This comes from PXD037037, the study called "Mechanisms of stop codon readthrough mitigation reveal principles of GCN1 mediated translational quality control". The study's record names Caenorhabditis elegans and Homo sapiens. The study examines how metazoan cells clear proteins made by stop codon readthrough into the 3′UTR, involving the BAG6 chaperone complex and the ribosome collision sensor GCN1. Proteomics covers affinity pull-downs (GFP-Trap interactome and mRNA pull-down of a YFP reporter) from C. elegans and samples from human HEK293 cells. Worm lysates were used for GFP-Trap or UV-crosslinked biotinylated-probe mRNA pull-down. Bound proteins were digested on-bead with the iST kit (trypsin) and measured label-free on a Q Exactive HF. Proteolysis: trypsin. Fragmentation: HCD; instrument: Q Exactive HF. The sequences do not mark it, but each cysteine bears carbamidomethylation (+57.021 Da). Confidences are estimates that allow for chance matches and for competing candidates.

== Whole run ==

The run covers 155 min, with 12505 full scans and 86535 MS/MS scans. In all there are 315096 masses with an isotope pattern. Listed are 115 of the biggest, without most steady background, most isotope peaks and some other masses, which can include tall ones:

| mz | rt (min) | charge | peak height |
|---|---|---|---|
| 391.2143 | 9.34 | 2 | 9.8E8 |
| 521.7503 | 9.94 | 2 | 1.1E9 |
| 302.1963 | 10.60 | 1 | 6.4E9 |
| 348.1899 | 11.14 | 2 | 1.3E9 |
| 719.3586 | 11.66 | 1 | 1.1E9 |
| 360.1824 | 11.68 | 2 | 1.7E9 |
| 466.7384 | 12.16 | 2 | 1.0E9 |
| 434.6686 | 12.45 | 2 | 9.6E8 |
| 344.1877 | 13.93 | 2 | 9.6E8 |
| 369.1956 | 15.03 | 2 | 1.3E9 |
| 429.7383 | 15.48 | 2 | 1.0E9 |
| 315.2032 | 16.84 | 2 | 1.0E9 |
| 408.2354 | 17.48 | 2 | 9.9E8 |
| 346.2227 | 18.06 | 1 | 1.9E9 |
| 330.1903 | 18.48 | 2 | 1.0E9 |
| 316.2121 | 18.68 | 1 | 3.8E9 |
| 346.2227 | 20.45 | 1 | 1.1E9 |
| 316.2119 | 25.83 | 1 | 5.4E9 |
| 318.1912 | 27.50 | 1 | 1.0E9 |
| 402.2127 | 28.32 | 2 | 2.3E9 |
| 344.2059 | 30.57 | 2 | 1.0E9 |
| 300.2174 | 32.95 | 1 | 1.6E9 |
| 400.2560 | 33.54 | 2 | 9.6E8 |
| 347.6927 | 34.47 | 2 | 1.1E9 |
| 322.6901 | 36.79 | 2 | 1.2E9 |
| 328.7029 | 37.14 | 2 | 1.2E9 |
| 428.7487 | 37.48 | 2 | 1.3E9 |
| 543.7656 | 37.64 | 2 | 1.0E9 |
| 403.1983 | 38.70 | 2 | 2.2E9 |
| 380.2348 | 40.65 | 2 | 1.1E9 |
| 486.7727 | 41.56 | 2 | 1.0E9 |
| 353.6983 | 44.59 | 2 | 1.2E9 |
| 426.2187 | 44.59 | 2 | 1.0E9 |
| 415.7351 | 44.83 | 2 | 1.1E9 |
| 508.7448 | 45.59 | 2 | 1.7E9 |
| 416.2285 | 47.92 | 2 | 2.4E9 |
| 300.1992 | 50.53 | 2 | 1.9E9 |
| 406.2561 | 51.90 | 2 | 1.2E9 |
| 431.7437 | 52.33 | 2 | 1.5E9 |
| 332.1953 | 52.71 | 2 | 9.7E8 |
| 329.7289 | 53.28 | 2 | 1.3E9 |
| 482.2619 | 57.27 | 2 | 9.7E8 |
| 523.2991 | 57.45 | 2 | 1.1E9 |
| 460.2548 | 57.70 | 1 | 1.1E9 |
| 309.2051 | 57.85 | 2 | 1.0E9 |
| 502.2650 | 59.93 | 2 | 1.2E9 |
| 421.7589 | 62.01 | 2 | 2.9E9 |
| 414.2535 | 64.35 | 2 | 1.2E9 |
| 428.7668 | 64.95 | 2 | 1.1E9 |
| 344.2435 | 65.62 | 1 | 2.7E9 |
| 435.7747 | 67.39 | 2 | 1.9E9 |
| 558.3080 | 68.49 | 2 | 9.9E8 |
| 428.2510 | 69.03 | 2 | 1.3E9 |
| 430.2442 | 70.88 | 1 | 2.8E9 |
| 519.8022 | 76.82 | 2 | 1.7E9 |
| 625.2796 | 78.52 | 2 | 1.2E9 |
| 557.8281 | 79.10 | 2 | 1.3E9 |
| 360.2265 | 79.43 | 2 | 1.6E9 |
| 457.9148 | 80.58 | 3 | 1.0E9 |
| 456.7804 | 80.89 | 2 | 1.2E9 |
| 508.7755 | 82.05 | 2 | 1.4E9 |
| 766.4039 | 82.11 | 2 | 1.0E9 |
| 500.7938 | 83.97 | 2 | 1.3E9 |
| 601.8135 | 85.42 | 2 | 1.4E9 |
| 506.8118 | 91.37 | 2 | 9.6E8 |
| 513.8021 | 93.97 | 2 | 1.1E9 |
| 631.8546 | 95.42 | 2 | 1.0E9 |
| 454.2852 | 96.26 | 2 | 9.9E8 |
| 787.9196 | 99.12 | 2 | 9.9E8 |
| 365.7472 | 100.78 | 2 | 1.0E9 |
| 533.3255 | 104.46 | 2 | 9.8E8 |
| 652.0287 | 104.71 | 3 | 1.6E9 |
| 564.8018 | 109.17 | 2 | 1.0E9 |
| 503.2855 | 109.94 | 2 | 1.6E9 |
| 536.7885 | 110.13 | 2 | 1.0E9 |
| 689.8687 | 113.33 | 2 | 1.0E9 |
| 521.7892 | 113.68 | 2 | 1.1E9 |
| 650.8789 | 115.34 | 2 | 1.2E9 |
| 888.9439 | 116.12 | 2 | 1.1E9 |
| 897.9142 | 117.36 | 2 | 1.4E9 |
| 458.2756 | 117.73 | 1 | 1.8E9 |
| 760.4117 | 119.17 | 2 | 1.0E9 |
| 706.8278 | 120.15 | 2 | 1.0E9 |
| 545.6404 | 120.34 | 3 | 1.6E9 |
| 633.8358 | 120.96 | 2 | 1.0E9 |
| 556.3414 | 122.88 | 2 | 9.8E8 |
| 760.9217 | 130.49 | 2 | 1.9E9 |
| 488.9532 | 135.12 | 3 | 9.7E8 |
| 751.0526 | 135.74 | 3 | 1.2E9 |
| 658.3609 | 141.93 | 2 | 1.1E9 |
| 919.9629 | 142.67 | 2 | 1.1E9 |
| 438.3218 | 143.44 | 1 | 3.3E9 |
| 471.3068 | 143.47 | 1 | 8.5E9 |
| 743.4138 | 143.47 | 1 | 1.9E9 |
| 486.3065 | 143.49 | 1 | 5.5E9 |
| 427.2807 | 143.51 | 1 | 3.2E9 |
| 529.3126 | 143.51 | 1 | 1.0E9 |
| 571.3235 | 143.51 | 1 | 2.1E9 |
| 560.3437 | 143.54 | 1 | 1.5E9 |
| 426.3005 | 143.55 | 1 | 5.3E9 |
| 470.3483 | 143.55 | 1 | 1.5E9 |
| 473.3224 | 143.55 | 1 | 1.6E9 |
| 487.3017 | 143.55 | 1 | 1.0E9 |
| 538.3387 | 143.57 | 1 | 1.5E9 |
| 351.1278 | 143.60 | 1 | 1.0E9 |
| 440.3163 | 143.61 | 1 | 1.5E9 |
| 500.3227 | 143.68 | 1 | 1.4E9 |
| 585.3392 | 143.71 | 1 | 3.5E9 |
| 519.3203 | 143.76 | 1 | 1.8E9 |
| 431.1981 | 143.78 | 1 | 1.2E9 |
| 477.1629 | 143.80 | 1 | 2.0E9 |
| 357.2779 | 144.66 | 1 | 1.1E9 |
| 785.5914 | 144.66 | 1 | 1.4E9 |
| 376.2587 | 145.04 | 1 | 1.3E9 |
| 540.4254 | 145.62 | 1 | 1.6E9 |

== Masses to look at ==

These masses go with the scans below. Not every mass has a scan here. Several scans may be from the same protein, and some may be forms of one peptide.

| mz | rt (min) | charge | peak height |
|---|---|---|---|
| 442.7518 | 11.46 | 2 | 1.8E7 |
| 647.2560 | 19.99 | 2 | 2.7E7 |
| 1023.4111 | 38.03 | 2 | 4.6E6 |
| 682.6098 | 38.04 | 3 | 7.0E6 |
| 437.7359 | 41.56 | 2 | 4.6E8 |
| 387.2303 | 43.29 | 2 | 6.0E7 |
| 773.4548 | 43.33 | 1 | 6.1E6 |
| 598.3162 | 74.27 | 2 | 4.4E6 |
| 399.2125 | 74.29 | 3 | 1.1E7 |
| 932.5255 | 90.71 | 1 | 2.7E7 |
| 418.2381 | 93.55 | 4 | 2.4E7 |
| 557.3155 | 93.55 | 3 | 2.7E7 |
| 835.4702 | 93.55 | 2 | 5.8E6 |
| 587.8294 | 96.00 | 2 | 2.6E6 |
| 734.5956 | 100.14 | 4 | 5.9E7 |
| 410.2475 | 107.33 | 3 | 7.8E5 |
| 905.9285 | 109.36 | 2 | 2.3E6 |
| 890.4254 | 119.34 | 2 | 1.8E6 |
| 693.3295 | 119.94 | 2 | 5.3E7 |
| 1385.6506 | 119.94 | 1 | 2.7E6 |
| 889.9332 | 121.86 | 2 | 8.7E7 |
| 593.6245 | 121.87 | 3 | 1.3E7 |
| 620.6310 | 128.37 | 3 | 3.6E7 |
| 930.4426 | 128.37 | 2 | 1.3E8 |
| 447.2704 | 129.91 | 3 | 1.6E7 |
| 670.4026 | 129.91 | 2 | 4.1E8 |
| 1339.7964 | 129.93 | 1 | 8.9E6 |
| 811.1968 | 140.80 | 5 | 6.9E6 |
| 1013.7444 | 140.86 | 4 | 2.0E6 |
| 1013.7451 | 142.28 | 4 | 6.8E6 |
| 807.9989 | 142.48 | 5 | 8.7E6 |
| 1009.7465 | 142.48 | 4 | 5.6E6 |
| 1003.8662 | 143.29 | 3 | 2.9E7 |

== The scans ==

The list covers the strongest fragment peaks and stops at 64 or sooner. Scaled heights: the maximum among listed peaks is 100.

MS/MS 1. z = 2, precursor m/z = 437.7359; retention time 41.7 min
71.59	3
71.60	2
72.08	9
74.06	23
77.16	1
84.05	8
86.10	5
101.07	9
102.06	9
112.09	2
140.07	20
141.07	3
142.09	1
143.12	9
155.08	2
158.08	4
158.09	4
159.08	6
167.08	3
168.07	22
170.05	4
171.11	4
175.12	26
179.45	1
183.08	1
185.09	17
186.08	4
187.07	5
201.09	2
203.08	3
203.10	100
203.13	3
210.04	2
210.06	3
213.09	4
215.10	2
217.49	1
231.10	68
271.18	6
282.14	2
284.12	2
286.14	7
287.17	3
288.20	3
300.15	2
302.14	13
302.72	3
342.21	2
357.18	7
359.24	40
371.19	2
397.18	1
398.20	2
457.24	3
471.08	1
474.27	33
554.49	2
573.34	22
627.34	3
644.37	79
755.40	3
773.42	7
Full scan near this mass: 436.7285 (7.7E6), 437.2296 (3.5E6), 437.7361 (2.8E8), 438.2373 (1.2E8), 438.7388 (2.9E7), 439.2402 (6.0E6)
Peak labels:
imm V: 72.08
a1: 74.06
imm E-H2O: 84.05
imm L/I: 86.10
imm E: 102.06
imm R-NH3: 112.09
int(AV-CO): 143.12
y1-NH3: 158.09
int(DA-CO): 159.08
int(AV): 171.11
y1: 175.12
int(EA-H2O): 183.08
int(DA): 187.07
int(EA): 201.09
a2: 203.10
b2-H2O: 213.09
int(VD): 215.10
b2: 231.10
y2-NH3: 271.18
int(EAV-H2O): 282.14
b3-H2O: 284.12
int(AVD): 286.14
y5 2+: 287.17
y2: 288.20
int(EAV): 300.15
b3: 302.14
y3-NH3: 342.21
int(AVDA): 357.18
y3: 359.24
y4-NH3: 457.24
y4: 474.27
y5: 573.34
y6-NH3: 627.34
y6: 644.37
y7-H2O: 755.40
y7: 773.42
Rank 1: TEAVDALR [0.99]

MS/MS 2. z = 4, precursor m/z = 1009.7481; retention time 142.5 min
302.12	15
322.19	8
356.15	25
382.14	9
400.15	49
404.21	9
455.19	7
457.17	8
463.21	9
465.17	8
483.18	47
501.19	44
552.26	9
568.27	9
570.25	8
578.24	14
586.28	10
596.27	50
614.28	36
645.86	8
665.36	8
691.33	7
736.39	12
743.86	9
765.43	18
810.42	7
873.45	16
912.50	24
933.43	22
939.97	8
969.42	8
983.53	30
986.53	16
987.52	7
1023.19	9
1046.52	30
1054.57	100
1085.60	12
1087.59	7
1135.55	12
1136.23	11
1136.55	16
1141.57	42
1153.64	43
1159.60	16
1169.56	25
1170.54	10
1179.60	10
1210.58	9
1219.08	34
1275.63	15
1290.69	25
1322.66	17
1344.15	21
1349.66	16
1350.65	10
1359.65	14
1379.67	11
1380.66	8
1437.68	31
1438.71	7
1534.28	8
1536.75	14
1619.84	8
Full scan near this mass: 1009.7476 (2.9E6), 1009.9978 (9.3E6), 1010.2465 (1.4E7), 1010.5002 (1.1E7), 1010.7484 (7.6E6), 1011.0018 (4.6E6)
Peak labels:
int(LAH): 322.19
int(PEE): 356.15
b3-H2O: 382.14
b3: 400.15
b4-H2O: 483.18
b4: 501.19
int(PEEPV): 552.26
a5: 586.28
b5-H2O: 596.27
b5: 614.28
y11 2+: 645.86
b13 2+: 743.86
y6: 765.43
y14 2+: 810.42
y7: 912.50
b8: 969.42
y8: 983.53
y27 3+: 1023.19
y9: 1054.57
b20-H2O 2+: 1135.55
y30 3+: 1141.57
y10: 1153.64
y20 2+: 1169.56
y21-NH3 2+: 1210.58
y21 2+: 1219.08
y22 2+: 1275.63
y11: 1290.69
y23 2+: 1344.15
b12: 1349.66
y24 2+: 1379.67
y27 2+: 1534.28
y14: 1619.84
Rank 1: MMHTIPEEPVLAHIVSQMENESNQHVAAFTYNVLR [0.90]

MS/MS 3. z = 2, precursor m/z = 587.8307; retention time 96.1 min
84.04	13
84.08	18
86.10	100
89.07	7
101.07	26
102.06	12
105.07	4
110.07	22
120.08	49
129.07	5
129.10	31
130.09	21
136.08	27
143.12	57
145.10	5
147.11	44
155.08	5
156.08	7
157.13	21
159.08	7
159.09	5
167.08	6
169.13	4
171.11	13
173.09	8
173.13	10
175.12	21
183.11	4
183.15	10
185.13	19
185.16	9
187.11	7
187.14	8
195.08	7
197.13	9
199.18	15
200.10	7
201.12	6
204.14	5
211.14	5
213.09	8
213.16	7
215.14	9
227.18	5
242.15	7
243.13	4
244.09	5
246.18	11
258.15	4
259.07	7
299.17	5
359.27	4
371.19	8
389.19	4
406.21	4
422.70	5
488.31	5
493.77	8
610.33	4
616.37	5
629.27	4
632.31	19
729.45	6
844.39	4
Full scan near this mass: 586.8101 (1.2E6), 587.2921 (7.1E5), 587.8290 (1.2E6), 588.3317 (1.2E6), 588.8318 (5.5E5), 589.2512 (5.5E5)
Peak labels:
imm E-H2O: 84.04
imm K-NH3: 84.08
imm L/I: 86.10
imm Q: 101.07
imm E: 102.06
y1-H2O: 129.10
y1-NH3: 130.09
a2: 143.12
y1: 147.11
b2: 171.11
y2: 246.18
b3: 299.17
y3: 359.27
int(IQM(ox)): 389.19
y4: 488.31
y8-H2O 2+: 493.77
y5: 616.37
y6: 729.45
Rank 1: GIQM(ox)LQEIVK [0.99]

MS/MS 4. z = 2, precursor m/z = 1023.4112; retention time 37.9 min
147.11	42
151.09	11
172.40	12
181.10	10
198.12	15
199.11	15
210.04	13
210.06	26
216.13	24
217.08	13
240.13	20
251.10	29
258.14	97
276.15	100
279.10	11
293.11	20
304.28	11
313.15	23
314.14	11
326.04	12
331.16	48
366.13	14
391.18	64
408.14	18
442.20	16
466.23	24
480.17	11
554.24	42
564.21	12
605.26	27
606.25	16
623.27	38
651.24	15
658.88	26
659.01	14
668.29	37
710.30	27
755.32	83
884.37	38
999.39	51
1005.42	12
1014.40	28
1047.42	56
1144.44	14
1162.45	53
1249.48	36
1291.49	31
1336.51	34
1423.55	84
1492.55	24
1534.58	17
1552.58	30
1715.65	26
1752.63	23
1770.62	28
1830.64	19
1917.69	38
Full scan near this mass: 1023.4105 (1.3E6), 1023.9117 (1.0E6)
Peak labels:
y1: 147.11
b2-H2O: 198.12
b2-NH3: 199.11
b2: 216.13
int(ES): 217.08
int(DY-CO): 251.10
y2-H2O: 258.14
y2: 276.15
int(DY): 279.10
int(YE): 293.11
b3-H2O: 313.15
b3-NH3: 314.14
b3: 331.16
int(SDY): 366.13
y3: 391.18
int(DYE): 408.14
int(SNYD): 480.17
y4: 554.24
b5-H2O: 605.26
b5-NH3: 606.25
b5: 623.27
y5: 668.29
b6: 710.30
y6: 755.32
b8: 884.37
b9: 999.39
precursor-H2O 2+: 1014.40
y8: 1047.42
b10-H2O: 1144.44
b10: 1162.45
y10: 1249.48
b11: 1291.49
y11: 1336.51
y12: 1423.55
b13: 1492.55
y13-H2O: 1534.58
y13: 1552.58
y14: 1715.65
b15-H2O: 1752.63
y16: 1917.69
Rank 1: KSDYESSSDYESNYDEK [0.99]

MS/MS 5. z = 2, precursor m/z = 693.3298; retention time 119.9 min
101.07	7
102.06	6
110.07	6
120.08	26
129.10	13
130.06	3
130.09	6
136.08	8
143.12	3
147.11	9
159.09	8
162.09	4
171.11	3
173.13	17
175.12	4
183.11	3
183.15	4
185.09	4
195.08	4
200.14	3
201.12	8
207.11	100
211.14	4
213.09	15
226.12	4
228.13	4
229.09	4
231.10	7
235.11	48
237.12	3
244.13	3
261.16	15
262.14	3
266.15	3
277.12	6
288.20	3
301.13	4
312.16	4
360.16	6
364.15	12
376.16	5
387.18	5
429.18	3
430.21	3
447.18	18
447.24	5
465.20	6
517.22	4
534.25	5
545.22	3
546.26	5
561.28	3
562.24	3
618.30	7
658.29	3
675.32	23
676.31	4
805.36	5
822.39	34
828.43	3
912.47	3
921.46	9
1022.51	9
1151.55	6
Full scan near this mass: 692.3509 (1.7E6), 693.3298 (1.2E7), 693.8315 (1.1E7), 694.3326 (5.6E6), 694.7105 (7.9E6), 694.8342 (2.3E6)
Peak labels:
imm E: 102.06
imm F: 120.08
y1-H2O: 129.10
y1-NH3: 130.09
y1: 147.11
imm W: 159.09
int(TV-CO): 173.13
int(TV-H2O): 183.11
int(TV): 201.12
a2: 207.11
int(ET-H2O): 213.09
int(GGN): 229.09
int(ET): 231.10
b2: 235.11
y2-NH3: 244.13
y2: 261.16
int(FE): 277.12
int(NW): 301.13
b3: 364.15
int(FGGN): 376.16
y3-NH3: 430.21
y3: 447.24
b4: 465.20
b5-H2O: 546.26
y4: 561.28
y5: 618.30
y6-NH3: 658.29
y6: 675.32
y7-NH3: 805.36
y7: 822.39
y8: 921.46
y9: 1022.51
y10: 1151.55
Rank 1: SFETVFGGNWNK [0.99]

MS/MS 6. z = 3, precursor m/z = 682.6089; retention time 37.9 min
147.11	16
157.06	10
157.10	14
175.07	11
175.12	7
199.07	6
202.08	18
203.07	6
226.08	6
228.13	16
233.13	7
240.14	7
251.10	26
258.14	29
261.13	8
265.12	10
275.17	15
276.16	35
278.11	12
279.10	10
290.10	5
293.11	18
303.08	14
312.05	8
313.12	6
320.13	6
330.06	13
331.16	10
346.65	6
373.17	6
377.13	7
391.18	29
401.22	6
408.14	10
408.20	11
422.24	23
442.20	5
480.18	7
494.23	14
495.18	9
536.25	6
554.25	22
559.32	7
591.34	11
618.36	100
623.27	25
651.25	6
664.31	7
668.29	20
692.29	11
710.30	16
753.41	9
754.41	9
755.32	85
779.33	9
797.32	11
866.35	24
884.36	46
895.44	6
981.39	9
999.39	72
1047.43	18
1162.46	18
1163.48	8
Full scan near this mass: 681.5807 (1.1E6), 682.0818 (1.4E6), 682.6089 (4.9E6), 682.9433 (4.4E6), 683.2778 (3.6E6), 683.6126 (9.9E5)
Same neutral mass as scan 4, at another charge and at about the same time. Recurring here: that scan's b10, y1, y2, y3, y4, y5, y6 and y8.
Peak labels:
y1: 147.11
int(SS-H2O): 157.06
int(SS): 175.07
int(SN): 202.08
int(SD): 203.07
int(DY-CO): 251.10
y2-H2O: 258.14
int(YE-CO): 265.12
y2: 276.16
int(NY): 278.11
int(DY): 279.10
int(SSD): 290.10
int(YE): 293.11
b3: 331.16
b6-H2O 2+: 346.65
y3-H2O: 373.17
y3: 391.18
int(DYE): 408.14
b4: 494.23
int(SDYE): 495.18
y4: 554.25
b5: 623.27
y5: 668.29
b6-H2O: 692.29
b6: 710.30
y6: 755.32
b7-H2O: 779.33
b7: 797.32
b8-H2O: 866.35
b8: 884.36
b9: 999.39
y8: 1047.43
b10: 1162.46
Rank 1: KSDYESSSDYESNYDEK [0.99]

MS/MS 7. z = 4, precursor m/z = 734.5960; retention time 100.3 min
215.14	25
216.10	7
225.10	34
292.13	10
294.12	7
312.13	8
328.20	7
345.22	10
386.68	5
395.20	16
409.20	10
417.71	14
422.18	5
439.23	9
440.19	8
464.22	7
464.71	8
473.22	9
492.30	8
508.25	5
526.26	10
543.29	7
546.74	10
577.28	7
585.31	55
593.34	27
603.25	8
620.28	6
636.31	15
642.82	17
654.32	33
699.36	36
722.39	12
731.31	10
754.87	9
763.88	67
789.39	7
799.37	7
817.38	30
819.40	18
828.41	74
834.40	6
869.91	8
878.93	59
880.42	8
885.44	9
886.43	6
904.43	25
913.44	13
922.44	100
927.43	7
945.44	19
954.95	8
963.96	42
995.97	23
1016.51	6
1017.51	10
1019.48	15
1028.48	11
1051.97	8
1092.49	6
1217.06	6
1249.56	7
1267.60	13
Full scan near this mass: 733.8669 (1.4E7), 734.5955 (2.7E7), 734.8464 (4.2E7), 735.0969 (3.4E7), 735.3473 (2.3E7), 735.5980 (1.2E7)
Peak labels:
b2: 215.14
int(SQ): 216.10
int(SH): 225.10
int(QY): 292.13
int(SHS-H2O): 294.12
int(SHS): 312.13
y3-NH3: 328.20
y3: 345.22
b7 2+: 409.20
b4: 439.23
int(SHSQ): 440.19
b8-H2O 2+: 464.22
b8-NH3 2+: 464.71
b8 2+: 473.22
y4: 492.30
b5-H2O: 508.25
b5: 526.26
b9 2+: 546.74
y9 2+: 585.31
y5: 593.34
b6-H2O: 636.31
y10 2+: 642.82
b6: 654.32
y11 2+: 699.36
y6: 722.39
y12-H2O 2+: 754.87
y12 2+: 763.88
a7: 789.39
b7-H2O: 799.37
b7: 817.38
y13-H2O 2+: 819.40
y13 2+: 828.41
y14-H2O 2+: 869.91
y14 2+: 878.93
y7: 885.44
y15-H2O 2+: 913.44
y15 2+: 922.44
b8-H2O: 927.43
b8: 945.44
y16-CH4SO 2+: 963.96
y16 2+: 995.97
b9-CH4SO: 1028.48
b9: 1092.49
y10-NH3: 1267.60
Rank 1: TISHSQYQM(ox)STEEIDRQYETFGLR [0.99]

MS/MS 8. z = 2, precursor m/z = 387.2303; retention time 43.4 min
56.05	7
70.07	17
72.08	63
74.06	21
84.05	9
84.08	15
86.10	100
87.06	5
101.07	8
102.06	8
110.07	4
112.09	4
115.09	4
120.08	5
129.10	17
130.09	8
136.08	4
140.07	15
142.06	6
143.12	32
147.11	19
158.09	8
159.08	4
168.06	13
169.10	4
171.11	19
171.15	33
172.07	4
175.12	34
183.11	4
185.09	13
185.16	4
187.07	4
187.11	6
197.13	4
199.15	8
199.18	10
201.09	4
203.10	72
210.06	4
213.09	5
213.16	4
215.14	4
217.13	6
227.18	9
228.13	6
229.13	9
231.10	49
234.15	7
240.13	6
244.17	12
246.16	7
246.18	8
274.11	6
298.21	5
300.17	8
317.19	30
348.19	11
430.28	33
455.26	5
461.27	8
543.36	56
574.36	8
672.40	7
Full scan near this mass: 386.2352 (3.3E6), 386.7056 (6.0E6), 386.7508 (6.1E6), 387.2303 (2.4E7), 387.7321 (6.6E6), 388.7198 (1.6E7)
Peak labels:
a1: 74.06
imm E-H2O: 84.05
imm L/I: 86.10
imm E: 102.06
imm R-NH3: 112.09
y1-NH3: 158.09
y1: 175.12
int(LL-CO): 199.18
a2: 203.10
b2-H2O: 213.09
int(LL): 227.18
y2-NH3: 229.13
b2: 231.10
y2: 246.16
int(LLA): 298.21
y3-NH3: 300.17
y3: 317.19
y4: 430.28
y5: 543.36
y6: 672.40
Rank 1: TELLAAR [0.99]

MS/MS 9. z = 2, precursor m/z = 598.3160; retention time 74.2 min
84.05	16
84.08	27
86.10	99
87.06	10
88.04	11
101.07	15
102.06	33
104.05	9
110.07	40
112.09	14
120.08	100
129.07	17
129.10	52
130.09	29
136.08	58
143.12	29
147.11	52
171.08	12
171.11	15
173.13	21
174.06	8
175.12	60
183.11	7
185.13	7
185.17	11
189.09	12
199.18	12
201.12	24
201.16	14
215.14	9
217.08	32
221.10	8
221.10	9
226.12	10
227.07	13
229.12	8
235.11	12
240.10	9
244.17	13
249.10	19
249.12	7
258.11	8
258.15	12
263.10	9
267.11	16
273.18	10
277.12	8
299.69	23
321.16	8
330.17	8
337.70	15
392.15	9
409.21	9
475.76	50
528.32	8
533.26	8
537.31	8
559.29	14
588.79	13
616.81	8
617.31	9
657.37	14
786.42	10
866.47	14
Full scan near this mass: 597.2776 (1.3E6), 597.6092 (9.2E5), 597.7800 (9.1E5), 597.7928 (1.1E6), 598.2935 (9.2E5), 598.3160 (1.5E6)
Peak labels:
imm E-H2O: 84.05
imm K-NH3: 84.08
imm L/I: 86.10
imm D: 88.04
imm E: 102.06
imm F: 120.08
y1-H2O: 129.10
y1-NH3: 130.09
y1: 147.11
a2: 189.09
b2: 217.08
b3: 330.17
y3: 409.21
y4: 537.31
y7: 866.47
Rank 1: TDLSEIKFDK [0.99]

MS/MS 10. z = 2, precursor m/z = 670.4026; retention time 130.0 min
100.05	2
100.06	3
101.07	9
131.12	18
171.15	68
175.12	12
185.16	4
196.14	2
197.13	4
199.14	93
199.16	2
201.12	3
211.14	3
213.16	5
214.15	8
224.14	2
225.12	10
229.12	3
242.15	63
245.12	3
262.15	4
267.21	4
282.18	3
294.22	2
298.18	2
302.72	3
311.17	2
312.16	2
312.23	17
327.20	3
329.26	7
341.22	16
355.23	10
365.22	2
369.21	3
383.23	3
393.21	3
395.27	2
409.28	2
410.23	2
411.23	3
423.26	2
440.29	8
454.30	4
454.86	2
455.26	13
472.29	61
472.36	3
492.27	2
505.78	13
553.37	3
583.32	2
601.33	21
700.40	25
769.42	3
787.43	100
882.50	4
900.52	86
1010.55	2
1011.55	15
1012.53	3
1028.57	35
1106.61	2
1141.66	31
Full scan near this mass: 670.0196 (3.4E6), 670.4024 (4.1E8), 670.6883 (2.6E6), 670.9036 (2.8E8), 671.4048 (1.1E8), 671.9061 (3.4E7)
Peak labels:
imm Q: 101.07
a2: 171.15
y1: 175.12
int(VL-CO): 185.16
b2: 199.14
int(LS): 201.12
int(PL): 211.14
int(VL): 213.16
int(LQ-CO): 214.15
int(VE): 229.12
int(LQ): 242.15
y2-NH3: 245.12
y2: 262.15
b3-H2O: 294.22
int(PLS): 298.18
b3: 312.23
int(VLQ): 341.22
int(LQL): 355.23
b4-NH3: 423.26
b4: 440.29
int(VLQL): 454.30
y4-NH3: 455.26
y4: 472.29
y9-H2O 2+: 505.78
b5: 553.37
y5-H2O: 583.32
y5: 601.33
y6: 700.40
y7-H2O: 769.42
y7: 787.43
y8-H2O: 882.50
y8: 900.52
y9-NH3: 1011.55
y9: 1028.57
y10: 1141.66
Rank 1: VVLQLSVEPLSR [0.99]

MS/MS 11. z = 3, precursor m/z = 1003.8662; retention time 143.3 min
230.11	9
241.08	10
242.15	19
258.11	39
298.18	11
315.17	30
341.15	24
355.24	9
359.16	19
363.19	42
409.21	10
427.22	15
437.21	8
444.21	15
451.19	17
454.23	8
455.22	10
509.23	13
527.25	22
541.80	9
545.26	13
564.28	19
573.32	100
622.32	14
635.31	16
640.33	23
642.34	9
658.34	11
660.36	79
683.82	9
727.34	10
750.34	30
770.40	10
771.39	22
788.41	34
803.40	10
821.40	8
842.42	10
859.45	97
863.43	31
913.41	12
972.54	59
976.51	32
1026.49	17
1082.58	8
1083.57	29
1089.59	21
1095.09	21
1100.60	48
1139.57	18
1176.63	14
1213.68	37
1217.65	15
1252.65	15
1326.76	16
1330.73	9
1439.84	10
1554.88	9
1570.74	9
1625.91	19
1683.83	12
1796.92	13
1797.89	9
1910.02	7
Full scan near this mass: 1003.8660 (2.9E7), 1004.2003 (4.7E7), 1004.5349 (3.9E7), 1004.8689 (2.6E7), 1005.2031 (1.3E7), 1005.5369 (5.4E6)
Peak labels:
int(QE-CO): 230.11
int(IQ): 242.15
int(QE): 258.11
int(SPL): 298.18
b3: 315.17
int(QET-H2O): 341.15
int(LIQ): 355.24
int(QET): 359.16
y3: 363.19
int(PLSE): 427.22
b4: 444.21
int(PSEH): 451.19
b5-H2O: 527.25
y10-H2O 2+: 541.80
b5: 545.26
int(PSEHI): 564.28
y5: 573.32
int(PSEHIA): 635.31
b6-H2O: 640.33
y6-H2O: 642.34
b6: 658.34
y6: 660.36
y7-H2O: 770.40
y7-NH3: 771.39
y7: 788.41
b7-H2O: 803.40
b7: 821.40
b15 2+: 842.42
y8: 859.45
y9: 972.54
y10-H2O: 1082.58
y10-NH3: 1083.57
y20 2+: 1095.09
y10: 1100.60
y21 2+: 1176.63
y11: 1213.68
y12: 1326.76
y13: 1439.84
y14: 1554.88
b14: 1570.74
y15: 1625.91
b15: 1683.83
b16: 1796.92
Rank 1: SVQETLYPSEHIADLLIQLAQSPLSEK [0.99]

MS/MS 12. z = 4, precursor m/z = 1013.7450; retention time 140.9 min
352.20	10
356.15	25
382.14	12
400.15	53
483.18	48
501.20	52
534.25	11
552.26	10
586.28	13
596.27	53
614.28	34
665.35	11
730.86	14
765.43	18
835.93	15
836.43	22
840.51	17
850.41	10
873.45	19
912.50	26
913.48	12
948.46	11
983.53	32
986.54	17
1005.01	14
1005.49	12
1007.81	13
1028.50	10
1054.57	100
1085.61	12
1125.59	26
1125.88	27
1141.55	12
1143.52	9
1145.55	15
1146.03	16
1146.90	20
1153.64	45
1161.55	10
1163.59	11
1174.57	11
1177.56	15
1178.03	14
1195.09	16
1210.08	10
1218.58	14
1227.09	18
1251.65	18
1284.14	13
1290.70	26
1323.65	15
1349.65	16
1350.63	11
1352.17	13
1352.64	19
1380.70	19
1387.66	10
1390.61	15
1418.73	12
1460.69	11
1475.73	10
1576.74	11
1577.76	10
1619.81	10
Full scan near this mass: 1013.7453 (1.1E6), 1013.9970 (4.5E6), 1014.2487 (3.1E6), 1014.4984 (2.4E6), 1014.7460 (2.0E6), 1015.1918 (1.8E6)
Relative to scan 2, the neutral mass is about 15.99 Da heavier. The peaks in common include that scan's b12, y6, y7, y8, y9, y10, y11 and y14. Shifted by that mass, divided by the ion's charge: scan 2's y20 2+ to 1177.56, y21 2+ to 1227.09, y23 2+ to 1352.17, y24 2+ to 1387.66, y27 3+ to 1028.50.
Peak labels:
int(HTI): 352.20
int(PEE): 356.15
b3-H2O: 382.14
b3: 400.15
b4-H2O: 483.18
b4: 501.20
int(PEEPV): 552.26
a5: 586.28
b5-H2O: 596.27
b5: 614.28
int(PEEPVL): 665.35
y6: 765.43
y7: 912.50
y8: 983.53
y27 3+: 1028.50
y9: 1054.57
b20-H2O 2+: 1143.52
y20-CH4SO 2+: 1145.55
y30 3+: 1146.90
y10: 1153.64
y20 2+: 1177.56
y21-CH4SO 2+: 1195.09
y21-NH3 2+: 1218.58
y21 2+: 1227.09
y11: 1290.70
b12: 1349.65
y23 2+: 1352.17
y24 2+: 1387.66
y14: 1619.81
Rank 1: MMHTIPEEPVLAHIVSQM(ox)ENESNQHVAAFTYNVLR [0.90]

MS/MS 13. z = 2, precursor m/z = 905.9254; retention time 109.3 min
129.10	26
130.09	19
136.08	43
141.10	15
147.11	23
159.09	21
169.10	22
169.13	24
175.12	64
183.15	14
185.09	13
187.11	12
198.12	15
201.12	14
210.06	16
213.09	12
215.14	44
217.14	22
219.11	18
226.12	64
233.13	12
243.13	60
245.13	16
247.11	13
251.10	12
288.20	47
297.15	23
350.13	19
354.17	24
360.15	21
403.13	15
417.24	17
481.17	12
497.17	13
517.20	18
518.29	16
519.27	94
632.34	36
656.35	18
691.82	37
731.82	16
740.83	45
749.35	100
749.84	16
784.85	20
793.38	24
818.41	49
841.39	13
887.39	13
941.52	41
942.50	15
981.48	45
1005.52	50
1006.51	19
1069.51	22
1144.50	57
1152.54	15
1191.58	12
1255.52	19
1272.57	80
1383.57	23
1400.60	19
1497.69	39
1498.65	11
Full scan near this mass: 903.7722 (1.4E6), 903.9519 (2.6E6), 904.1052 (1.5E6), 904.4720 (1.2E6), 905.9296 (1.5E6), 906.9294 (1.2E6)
Peak labels:
imm Y: 136.08
int(AP-CO): 141.10
imm W: 159.09
int(AP): 169.10
y1: 175.12
int(PQ-CO): 198.12
a2: 215.14
int(PQ): 226.12
b2: 243.13
y2: 288.20
int(APQ): 297.15
int(PQQ): 354.17
y3: 417.24
int(PQQM(diox)): 517.20
y4: 518.29
y5: 632.34
y10-H2O 2+: 691.82
y11-NH3 2+: 740.83
y11 2+: 749.35
y12 2+: 784.85
y6: 818.41
y7: 981.48
y8: 1144.50
y9-NH3: 1255.52
y9: 1272.57
y10: 1400.60
y11: 1497.69
Rank 1: LEAPQQM(diox)YWNTELR [0.90]

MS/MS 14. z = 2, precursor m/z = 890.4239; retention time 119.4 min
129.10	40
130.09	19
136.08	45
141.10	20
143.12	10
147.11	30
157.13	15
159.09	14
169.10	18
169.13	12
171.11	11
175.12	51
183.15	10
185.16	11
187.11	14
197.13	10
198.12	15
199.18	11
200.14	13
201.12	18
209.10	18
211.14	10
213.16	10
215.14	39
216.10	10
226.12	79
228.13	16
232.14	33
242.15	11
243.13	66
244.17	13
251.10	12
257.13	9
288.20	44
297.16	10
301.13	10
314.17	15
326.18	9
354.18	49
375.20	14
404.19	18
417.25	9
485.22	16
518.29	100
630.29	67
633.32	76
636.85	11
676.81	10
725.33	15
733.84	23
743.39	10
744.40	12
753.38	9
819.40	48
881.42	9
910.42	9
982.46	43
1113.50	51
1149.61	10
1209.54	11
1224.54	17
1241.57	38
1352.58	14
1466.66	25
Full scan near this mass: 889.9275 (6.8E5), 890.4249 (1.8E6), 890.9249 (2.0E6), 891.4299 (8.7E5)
Compared with scan 13, this peptide measures about 31.00 Da lighter. Recurring here: scan 13's b2, y1, y2, y3 and y4. Moved by the same mass, divided by the ion's charge: scan 13's y8 to 1113.50, y9 to 1241.57, y11 to 1466.66, y11 2+ to 733.84.
Peak labels:
imm Y: 136.08
int(AP-CO): 141.10
imm W: 159.09
int(AP): 169.10
y1: 175.12
int(PQ-CO): 198.12
a2: 215.14
int(PQ): 226.12
b2: 243.13
int(QQ): 257.13
y2: 288.20
int(APQ): 297.16
b3: 314.17
int(PQQ): 354.18
y3: 417.25
int(PQQM): 485.22
y4: 518.29
y5: 633.32
y10-NH3 2+: 676.81
y11-NH3 2+: 725.33
y11 2+: 733.84
y6: 819.40
precursor-H2O 2+: 881.42
y7: 982.46
y8: 1113.50
y9-NH3: 1224.54
y9: 1241.57
y10-NH3: 1352.58
y11: 1466.66
Rank 1: LEAPQQMYWN(deam)TELR [0.99]

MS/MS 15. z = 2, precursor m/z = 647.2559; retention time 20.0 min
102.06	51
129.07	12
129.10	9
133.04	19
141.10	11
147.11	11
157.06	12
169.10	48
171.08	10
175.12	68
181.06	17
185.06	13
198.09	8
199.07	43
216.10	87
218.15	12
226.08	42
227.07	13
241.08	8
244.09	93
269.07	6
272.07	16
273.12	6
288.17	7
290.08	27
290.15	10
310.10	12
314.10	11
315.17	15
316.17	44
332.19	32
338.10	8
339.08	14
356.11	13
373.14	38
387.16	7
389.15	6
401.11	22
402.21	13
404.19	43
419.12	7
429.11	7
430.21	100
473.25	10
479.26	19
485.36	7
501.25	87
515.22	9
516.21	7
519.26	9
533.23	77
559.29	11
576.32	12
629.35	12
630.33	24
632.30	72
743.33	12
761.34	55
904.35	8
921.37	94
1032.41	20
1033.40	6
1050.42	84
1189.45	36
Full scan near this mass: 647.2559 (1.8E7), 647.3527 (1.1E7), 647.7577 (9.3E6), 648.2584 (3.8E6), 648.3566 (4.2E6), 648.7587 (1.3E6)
Peak labels:
imm E: 102.06
imm C(cam): 133.04
y1: 175.12
a2: 216.10
b2-H2O: 226.08
b2-NH3: 227.07
b2: 244.09
int(EC-H2O): 272.07
y2-NH3: 273.12
int(EC): 290.08
y2: 290.15
b3-NH3: 356.11
b3: 373.14
y3-NH3: 387.16
int(CEV): 389.15
int(EEC-H2O): 401.11
y3: 404.19
int(EEC): 419.12
y4-H2O: 515.22
y4-NH3: 516.21
y4: 533.23
y5: 632.30
y6-H2O: 743.33
y6: 761.34
y7-NH3: 904.35
y7: 921.37
y8-H2O: 1032.41
y8-NH3: 1033.40
y8: 1050.42
Rank 1: NEECEVENDR [0.99]

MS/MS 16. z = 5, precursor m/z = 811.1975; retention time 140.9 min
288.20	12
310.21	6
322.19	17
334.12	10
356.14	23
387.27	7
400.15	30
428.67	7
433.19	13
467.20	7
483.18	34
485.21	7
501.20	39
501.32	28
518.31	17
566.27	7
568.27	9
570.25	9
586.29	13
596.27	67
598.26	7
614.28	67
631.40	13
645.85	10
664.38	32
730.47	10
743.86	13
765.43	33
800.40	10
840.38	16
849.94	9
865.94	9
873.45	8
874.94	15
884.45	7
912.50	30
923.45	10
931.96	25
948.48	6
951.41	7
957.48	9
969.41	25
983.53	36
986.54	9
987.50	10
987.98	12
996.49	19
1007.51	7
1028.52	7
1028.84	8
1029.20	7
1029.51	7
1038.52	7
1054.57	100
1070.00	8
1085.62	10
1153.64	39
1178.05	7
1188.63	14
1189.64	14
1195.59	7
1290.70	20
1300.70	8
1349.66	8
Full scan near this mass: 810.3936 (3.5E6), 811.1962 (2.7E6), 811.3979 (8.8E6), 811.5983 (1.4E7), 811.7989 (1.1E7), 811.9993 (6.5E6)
Same neutral mass as scan 12, in a different charge state and at about the same time. Shared peaks include scan 12's b12, y6, y7, y8, y9, y10, y11 and y27 3+.
Peak labels:
y2: 288.20
int(PVL): 310.21
int(LAH): 322.19
int(PEE): 356.14
y3: 387.27
b3: 400.15
int(SNQH): 467.20
b4-H2O: 483.18
b8 2+: 485.21
b4: 501.20
y4: 501.32
int(PVLAH): 518.31
a5: 586.29
b5-H2O: 596.27
b5: 614.28
int(PVLAHI): 631.40
y11 2+: 645.85
y5: 664.38
b13 2+: 743.86
y6: 765.43
b14 2+: 800.40
b7: 840.38
b15 2+: 849.94
y15-H2O 2+: 865.94
y15 2+: 874.94
b16-H2O 2+: 884.45
y7: 912.50
y16-NH3 2+: 923.45
y16 2+: 931.96
b17-H2O 2+: 948.48
b8-H2O: 951.41
b17 2+: 957.48
b8: 969.41
y8: 983.53
y17-NH3 2+: 987.98
y17 2+: 996.49
y27 3+: 1028.52
y9: 1054.57
y18 2+: 1070.00
y10: 1153.64
y11: 1290.70
b12: 1349.66
Rank 1: MMHTIPEEPVLAHIVSQM(ox)ENESNQHVAAFTYNVLR [0.99]

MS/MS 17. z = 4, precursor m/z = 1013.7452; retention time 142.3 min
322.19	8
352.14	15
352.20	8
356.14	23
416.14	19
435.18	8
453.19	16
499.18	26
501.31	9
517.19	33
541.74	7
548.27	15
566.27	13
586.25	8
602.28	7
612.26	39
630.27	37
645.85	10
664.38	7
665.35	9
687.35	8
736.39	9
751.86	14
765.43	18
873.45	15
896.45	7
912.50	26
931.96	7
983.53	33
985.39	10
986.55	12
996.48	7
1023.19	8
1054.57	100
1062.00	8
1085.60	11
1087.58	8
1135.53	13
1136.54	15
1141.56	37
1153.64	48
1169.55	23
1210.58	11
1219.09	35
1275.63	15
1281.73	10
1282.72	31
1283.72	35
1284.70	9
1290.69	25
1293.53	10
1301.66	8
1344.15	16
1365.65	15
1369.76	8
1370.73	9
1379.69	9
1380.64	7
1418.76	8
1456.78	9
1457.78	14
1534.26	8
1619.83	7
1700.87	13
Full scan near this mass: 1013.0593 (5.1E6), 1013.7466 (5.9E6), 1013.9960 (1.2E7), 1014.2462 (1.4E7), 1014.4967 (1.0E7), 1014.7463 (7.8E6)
The same neutral mass as scan 16, in a different charge state. A modification may sit on another residue here, which would move the fragments between the two sites. Recurring here: scan 16's y7, y8, y9, y10, y11, y11 2+, y16 2+ and y17 2+.
Peak labels:
int(LAH): 322.19
b3-CH4SO: 352.14
int(HTI): 352.20
int(PEE): 356.14
b3: 416.14
b4-CH4SO: 453.19
b4-H2O: 499.18
y4: 501.31
b4: 517.19
b9 2+: 541.74
b5-CH4SO: 566.27
a5: 602.28
b5-H2O: 612.26
b5: 630.27
y11 2+: 645.85
y5: 664.38
int(PEEPVL): 665.35
b13 2+: 751.86
y6: 765.43
y23 3+: 896.45
y7: 912.50
y16 2+: 931.96
y8: 983.53
y17 2+: 996.48
y27 3+: 1023.19
y9: 1054.57
y18 2+: 1062.00
y30 3+: 1141.56
y10: 1153.64
y20 2+: 1169.55
y21-NH3 2+: 1210.58
y21 2+: 1219.09
y22 2+: 1275.63
y11: 1290.69
b12-CH4SO: 1301.66
y23 2+: 1344.15
b12: 1365.65
y24 2+: 1379.69
y12: 1418.76
y27 2+: 1534.26
y14: 1619.83
Rank 1: M(ox)MHTIPEEPVLAHIVSQMENESNQHVAAFTYNVLR [0.80] / MM(ox)HTIPEEPVLAHIVSQMENESNQHVAAFTYNVLR [0.15]

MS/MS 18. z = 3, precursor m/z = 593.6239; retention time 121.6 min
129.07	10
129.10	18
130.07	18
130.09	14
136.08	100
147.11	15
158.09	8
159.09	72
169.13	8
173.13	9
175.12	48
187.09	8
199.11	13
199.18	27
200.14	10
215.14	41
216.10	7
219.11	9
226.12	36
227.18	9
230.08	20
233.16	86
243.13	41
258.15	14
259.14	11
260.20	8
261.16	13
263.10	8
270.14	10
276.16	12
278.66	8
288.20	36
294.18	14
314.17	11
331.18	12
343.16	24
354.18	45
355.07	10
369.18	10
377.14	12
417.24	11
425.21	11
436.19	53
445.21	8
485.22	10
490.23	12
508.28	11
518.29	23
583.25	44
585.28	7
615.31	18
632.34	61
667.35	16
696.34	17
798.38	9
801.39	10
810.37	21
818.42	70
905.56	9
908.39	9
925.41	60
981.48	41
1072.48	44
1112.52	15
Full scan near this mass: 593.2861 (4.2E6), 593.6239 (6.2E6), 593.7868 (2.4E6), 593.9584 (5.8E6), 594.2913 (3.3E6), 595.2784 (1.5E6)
Compared with scan 14, the neutral mass is about 0.98 Da lighter. The peaks in common include that scan's b2, b3, y1, y2, y3 and y4. Shifted by that mass: that scan's y5 to 632.34, y6 to 818.42, y7 to 981.48, y8 to 1112.52.
Peak labels:
imm Y: 136.08
y1-NH3: 158.09
imm W: 159.09
y1: 175.12
a2: 215.14
int(NT): 216.10
int(PQ): 226.12
b2: 243.13
y2: 288.20
b3: 314.17
int(PQQ): 354.18
y3: 417.24
int(APQQ): 425.21
int(PQQM): 485.22
y4: 518.29
y5-NH3: 615.31
y5: 632.34
b6: 667.35
b7: 798.38
y6-NH3: 801.39
y6: 818.42
y7: 981.48
y8: 1112.52
Rank 1: LEAPQQMYWNTELR [0.99]
Probably co-isolated: IFDNLFCEK (2+, m/z 593.28): y1 147.11, b2 261.16, y2 276.16, y3 436.19, b4 490.23, y4 583.25, y5 696.34, y7 925.41, y8 1072.48

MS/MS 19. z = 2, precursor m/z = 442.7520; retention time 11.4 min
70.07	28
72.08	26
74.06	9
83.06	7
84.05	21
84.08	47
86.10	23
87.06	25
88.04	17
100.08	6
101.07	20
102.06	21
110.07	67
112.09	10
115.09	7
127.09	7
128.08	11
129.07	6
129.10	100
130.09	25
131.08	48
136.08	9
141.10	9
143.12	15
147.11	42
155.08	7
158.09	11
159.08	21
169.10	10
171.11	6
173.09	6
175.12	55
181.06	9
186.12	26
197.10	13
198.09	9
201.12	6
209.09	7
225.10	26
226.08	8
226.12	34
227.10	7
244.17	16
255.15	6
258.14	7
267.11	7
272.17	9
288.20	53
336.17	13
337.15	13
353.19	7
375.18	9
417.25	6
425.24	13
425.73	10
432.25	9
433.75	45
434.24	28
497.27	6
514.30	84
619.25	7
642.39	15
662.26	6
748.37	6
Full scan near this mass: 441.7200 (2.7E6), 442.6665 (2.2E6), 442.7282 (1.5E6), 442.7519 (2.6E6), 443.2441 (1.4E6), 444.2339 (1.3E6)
Peak labels:
imm P: 70.07
imm E-H2O: 84.05
imm K-NH3: 84.08
imm L/I: 86.10
imm N: 87.06
a1: 101.07
imm E: 102.06
imm R-NH3: 112.09
y1-NH3: 158.09
y1: 175.12
b2-H2O: 225.10
b2-NH3: 226.08
b4-NH3 2+: 226.12
y2: 288.20
b3-H2O: 353.19
y3: 417.25
precursor-H2O 2+: 433.75
precursor-NH3 2+: 434.24
y4-NH3: 497.27
y4: 514.30
y5: 642.39
Rank 1: QNKPELR [0.99]

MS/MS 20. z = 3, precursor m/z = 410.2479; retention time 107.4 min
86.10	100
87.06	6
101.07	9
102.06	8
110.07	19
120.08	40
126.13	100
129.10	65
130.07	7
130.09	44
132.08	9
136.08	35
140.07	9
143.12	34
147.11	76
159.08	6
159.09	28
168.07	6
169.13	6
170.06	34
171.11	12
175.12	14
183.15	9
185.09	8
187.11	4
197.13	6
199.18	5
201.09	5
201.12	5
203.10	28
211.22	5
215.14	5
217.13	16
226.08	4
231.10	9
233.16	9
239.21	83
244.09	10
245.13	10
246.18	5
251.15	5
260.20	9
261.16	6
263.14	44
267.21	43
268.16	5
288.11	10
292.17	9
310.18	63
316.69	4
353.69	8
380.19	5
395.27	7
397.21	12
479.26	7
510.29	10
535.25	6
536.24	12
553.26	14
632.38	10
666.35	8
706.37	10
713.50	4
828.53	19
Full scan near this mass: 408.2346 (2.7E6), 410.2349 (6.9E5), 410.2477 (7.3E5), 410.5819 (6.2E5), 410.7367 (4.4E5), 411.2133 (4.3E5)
Compared with scan 1, this peptide measures about 354.26 Da heavier. The peaks in common include scan 1's b2. Shifted by that mass: scan 1's y3 to 713.50 (y6 here), y4 to 828.53 (y7 here).
Peak labels:
imm L/I: 86.10
imm E: 102.06
y1-H2O: 129.10
y1-NH3: 130.09
y1: 147.11
a2: 203.10
b2: 231.10
y2: 260.20
y6: 713.50
y7: 828.53
Rank 1: TEAVDALRLLK [0.99]

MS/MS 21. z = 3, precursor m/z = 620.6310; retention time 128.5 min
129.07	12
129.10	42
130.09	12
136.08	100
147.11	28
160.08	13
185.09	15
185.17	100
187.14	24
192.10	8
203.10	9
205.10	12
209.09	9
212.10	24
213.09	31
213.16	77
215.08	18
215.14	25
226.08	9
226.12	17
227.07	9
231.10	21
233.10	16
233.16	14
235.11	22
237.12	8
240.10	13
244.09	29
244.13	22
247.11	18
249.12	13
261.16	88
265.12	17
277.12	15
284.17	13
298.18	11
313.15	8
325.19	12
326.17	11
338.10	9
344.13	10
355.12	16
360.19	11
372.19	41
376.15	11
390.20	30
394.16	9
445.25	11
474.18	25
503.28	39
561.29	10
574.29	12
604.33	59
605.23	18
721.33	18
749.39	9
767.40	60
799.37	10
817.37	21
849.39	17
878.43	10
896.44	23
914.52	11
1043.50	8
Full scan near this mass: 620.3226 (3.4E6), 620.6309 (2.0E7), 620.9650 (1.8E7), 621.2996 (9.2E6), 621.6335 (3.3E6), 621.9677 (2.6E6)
Peak labels:
y1-H2O: 129.10
y1-NH3: 130.09
imm Y: 136.08
y1: 147.11
a2: 185.17
int(TL-CO): 187.14
int(TE-CO): 203.10
int(MT-CO): 205.10
int(TE-H2O): 213.09
b2: 213.16
int(MT-H2O): 215.08
int(TL): 215.14
int(TE): 231.10
int(MT): 233.10
int(YT-CO): 237.12
int(QD): 244.09
y2-NH3: 244.13
int(YT-H2O): 247.11
int(FE-CO): 249.12
y2: 261.16
int(YT): 265.12
int(FE): 277.12
y3-H2O: 372.19
int(EYT-H2O): 376.15
y3: 390.20
int(EYT): 394.16
b4: 445.25
int(TEQD): 474.18
y4: 503.28
b5: 574.29
y5: 604.33
y6-H2O: 749.39
y6: 767.40
b7-H2O: 799.37
b7: 817.37
y7-H2O: 878.43
y7: 896.44
y8: 1043.50
Rank 1: VLMTEQDFEYTLENK [0.99]

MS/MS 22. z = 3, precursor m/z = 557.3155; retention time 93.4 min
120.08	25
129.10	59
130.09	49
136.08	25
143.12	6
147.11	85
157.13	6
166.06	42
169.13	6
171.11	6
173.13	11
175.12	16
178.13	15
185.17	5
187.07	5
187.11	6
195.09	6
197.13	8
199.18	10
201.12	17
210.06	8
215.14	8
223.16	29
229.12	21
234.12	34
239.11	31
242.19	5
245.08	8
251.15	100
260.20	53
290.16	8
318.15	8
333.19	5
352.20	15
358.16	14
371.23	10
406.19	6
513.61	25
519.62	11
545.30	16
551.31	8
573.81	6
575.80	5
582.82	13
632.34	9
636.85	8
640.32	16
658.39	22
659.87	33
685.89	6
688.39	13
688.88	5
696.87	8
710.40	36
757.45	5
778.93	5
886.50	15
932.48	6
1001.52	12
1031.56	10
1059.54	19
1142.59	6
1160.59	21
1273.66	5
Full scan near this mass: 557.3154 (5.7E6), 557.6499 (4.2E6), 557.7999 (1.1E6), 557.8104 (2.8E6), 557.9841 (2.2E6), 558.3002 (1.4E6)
Peak labels:
imm F: 120.08
y1-H2O: 129.10
y1-NH3: 130.09
y1: 147.11
int(TV-CO): 173.13
int(TV): 201.12
a2: 223.16
int(VE): 229.12
int(HT): 239.11
y2-H2O: 242.19
b2: 251.15
y2: 260.20
b3: 352.20
y3-H2O: 371.23
y13 3+: 519.62
precursor-H2O 3+: 551.31
b10-H2O 2+: 582.82
b11-H2O 2+: 632.34
y11 2+: 659.87
b12-H2O 2+: 696.87
y12 2+: 710.40
y13 2+: 778.93
Rank 1: LHTPLRFESTVELK [0.90]

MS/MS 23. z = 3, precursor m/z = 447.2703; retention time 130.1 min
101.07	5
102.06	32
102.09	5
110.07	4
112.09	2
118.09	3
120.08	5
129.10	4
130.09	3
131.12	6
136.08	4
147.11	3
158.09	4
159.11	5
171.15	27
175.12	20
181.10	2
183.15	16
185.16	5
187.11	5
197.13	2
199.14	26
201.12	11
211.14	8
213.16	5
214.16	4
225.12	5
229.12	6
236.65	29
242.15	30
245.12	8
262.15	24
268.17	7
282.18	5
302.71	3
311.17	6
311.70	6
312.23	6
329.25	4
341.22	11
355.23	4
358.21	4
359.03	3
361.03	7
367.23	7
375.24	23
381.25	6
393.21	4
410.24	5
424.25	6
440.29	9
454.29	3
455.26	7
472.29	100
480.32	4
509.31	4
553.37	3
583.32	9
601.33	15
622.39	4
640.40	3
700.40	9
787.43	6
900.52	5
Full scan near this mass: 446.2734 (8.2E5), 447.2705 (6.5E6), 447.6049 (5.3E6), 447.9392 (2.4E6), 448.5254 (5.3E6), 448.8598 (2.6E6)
The same neutral mass as scan 10, at another charge and at about the same time. Recurring here: scan 10's b5, y1, y2, y4, y5, y6, y7 and y8.
Peak labels:
imm Q: 101.07
imm E: 102.06
imm R-NH3: 112.09
y1-NH3: 158.09
int(SV-CO): 159.11
a2: 171.15
y1: 175.12
int(PL-CO): 183.15
int(VL-CO): 185.16
int(SV): 187.11
b2: 199.14
int(LS): 201.12
int(PL): 211.14
int(VL): 213.16
int(LQ-CO): 214.16
int(VE): 229.12
y4 2+: 236.65
int(LQ): 242.15
y2-NH3: 245.12
y2: 262.15
b3: 312.23
int(VLQ): 341.22
int(LQL): 355.23
y3-NH3: 358.21
y3: 375.24
b4: 440.29
y4-NH3: 455.26
y4: 472.29
b5: 553.37
y5-H2O: 583.32
y5: 601.33
b6-H2O: 622.39
y6: 700.40
y7: 787.43
y8: 900.52
Rank 1: VVLQLSVEPLSR [0.99]

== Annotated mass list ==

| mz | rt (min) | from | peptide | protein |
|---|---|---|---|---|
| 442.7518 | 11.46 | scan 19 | QNKPELR | vit-5 (or a close relative) |
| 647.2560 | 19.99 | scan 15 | NEECEVENDR | vit-5 (or a close relative) |
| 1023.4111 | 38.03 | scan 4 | KSDYESSSDYESNYDEK | vit-5 (or a close relative) |
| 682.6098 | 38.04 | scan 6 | KSDYESSSDYESNYDEK | vit-5 (or a close relative) |
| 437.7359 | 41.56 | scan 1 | TEAVDALR | vit-5 (or a close relative) |
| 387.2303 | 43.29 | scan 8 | TELLAAR | vit-5 (or a close relative) |
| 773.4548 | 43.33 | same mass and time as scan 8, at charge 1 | TELLAAR | vit-5 (or a close relative) |
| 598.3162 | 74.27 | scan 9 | TDLSEIKFDK | vit-5 (or a close relative) |
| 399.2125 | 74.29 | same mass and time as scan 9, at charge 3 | TDLSEIKFDK | vit-5 (or a close relative) |
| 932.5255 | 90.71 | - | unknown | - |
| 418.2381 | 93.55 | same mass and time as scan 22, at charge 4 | LHTPLRFESTVELK | vit-5 (or a close relative) |
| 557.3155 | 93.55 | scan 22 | LHTPLRFESTVELK | vit-5 (or a close relative) |
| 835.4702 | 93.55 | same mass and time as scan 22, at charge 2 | LHTPLRFESTVELK | vit-5 (or a close relative) |
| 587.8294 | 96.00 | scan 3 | GIQM(ox)LQEIVK | vit-5 (or a close relative) |
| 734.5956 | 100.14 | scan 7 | TISHSQYQM(ox)STEEIDRQYETFGLR | vit-5 (or a close relative) |
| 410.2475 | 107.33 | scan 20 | TEAVDALRLLK | vit-5 (or a close relative) |
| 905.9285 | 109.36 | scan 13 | LEAPQQM(diox)YWNTELR | vit-5 (or a close relative) |
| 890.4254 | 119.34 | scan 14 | LEAPQQMYWN(deam)TELR | vit-5 (or a close relative) |
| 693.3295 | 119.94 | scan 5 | SFETVFGGNWNK | vit-5 (or a close relative) |
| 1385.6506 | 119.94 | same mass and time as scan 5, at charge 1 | SFETVFGGNWNK | vit-5 (or a close relative) |
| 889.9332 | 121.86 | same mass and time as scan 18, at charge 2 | LEAPQQMYWNTELR | vit-5 (or a close relative) |
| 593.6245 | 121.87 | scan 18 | LEAPQQMYWNTELR | vit-5 (or a close relative) |
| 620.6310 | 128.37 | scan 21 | VLMTEQDFEYTLENK | vit-5 |
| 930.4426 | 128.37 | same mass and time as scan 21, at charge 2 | VLMTEQDFEYTLENK | vit-5 |
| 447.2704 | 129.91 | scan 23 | VVLQLSVEPLSR | vit-5 (or a close relative) |
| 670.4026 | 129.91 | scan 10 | VVLQLSVEPLSR | vit-5 (or a close relative) |
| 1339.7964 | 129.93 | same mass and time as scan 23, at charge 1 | VVLQLSVEPLSR | vit-5 (or a close relative) |
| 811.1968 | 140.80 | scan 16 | MMHTIPEEPVLAHIVSQM(ox)ENESNQHVAAFTYNVLR | vit-5 (or a close relative) |
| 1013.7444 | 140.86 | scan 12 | MMHTIPEEPVLAHIVSQM(ox)ENESNQHVAAFTYNVLR | vit-5 (or a close relative) |
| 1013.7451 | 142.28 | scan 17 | M(ox)MHTIPEEPVLAHIVSQMENESNQHVAAFTYNVLR (site uncertain) | vit-5 (or a close relative) |
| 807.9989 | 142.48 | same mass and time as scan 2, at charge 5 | MMHTIPEEPVLAHIVSQMENESNQHVAAFTYNVLR | vit-5 (or a close relative) |
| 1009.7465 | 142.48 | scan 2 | MMHTIPEEPVLAHIVSQMENESNQHVAAFTYNVLR | vit-5 (or a close relative) |
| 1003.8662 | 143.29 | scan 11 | SVQETLYPSEHIADLLIQLAQSPLSEK | vit-5 (or a close relative) |

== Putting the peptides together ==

- Scans 1, 2, 3, 4, 5, 6, 7, 8, 9, 10, 11, 12, 13, 14, 15, 16, 17, 18, 19, 20, 21, 22 and 23: 16 peptides of Vitellogenin-5 (vit-5, P06125). These scans cover residues 424-450, 541-551, 570-576, 583-617, 688-699, 740-749, 901-914, 961-984, 1000-1014, 1032-1041, 1082-1095, 1127-1133, 1251-1262, 1471-1480 and 1497-1513 of its 1603 residues. 15 of the peptides could also come from a close relative.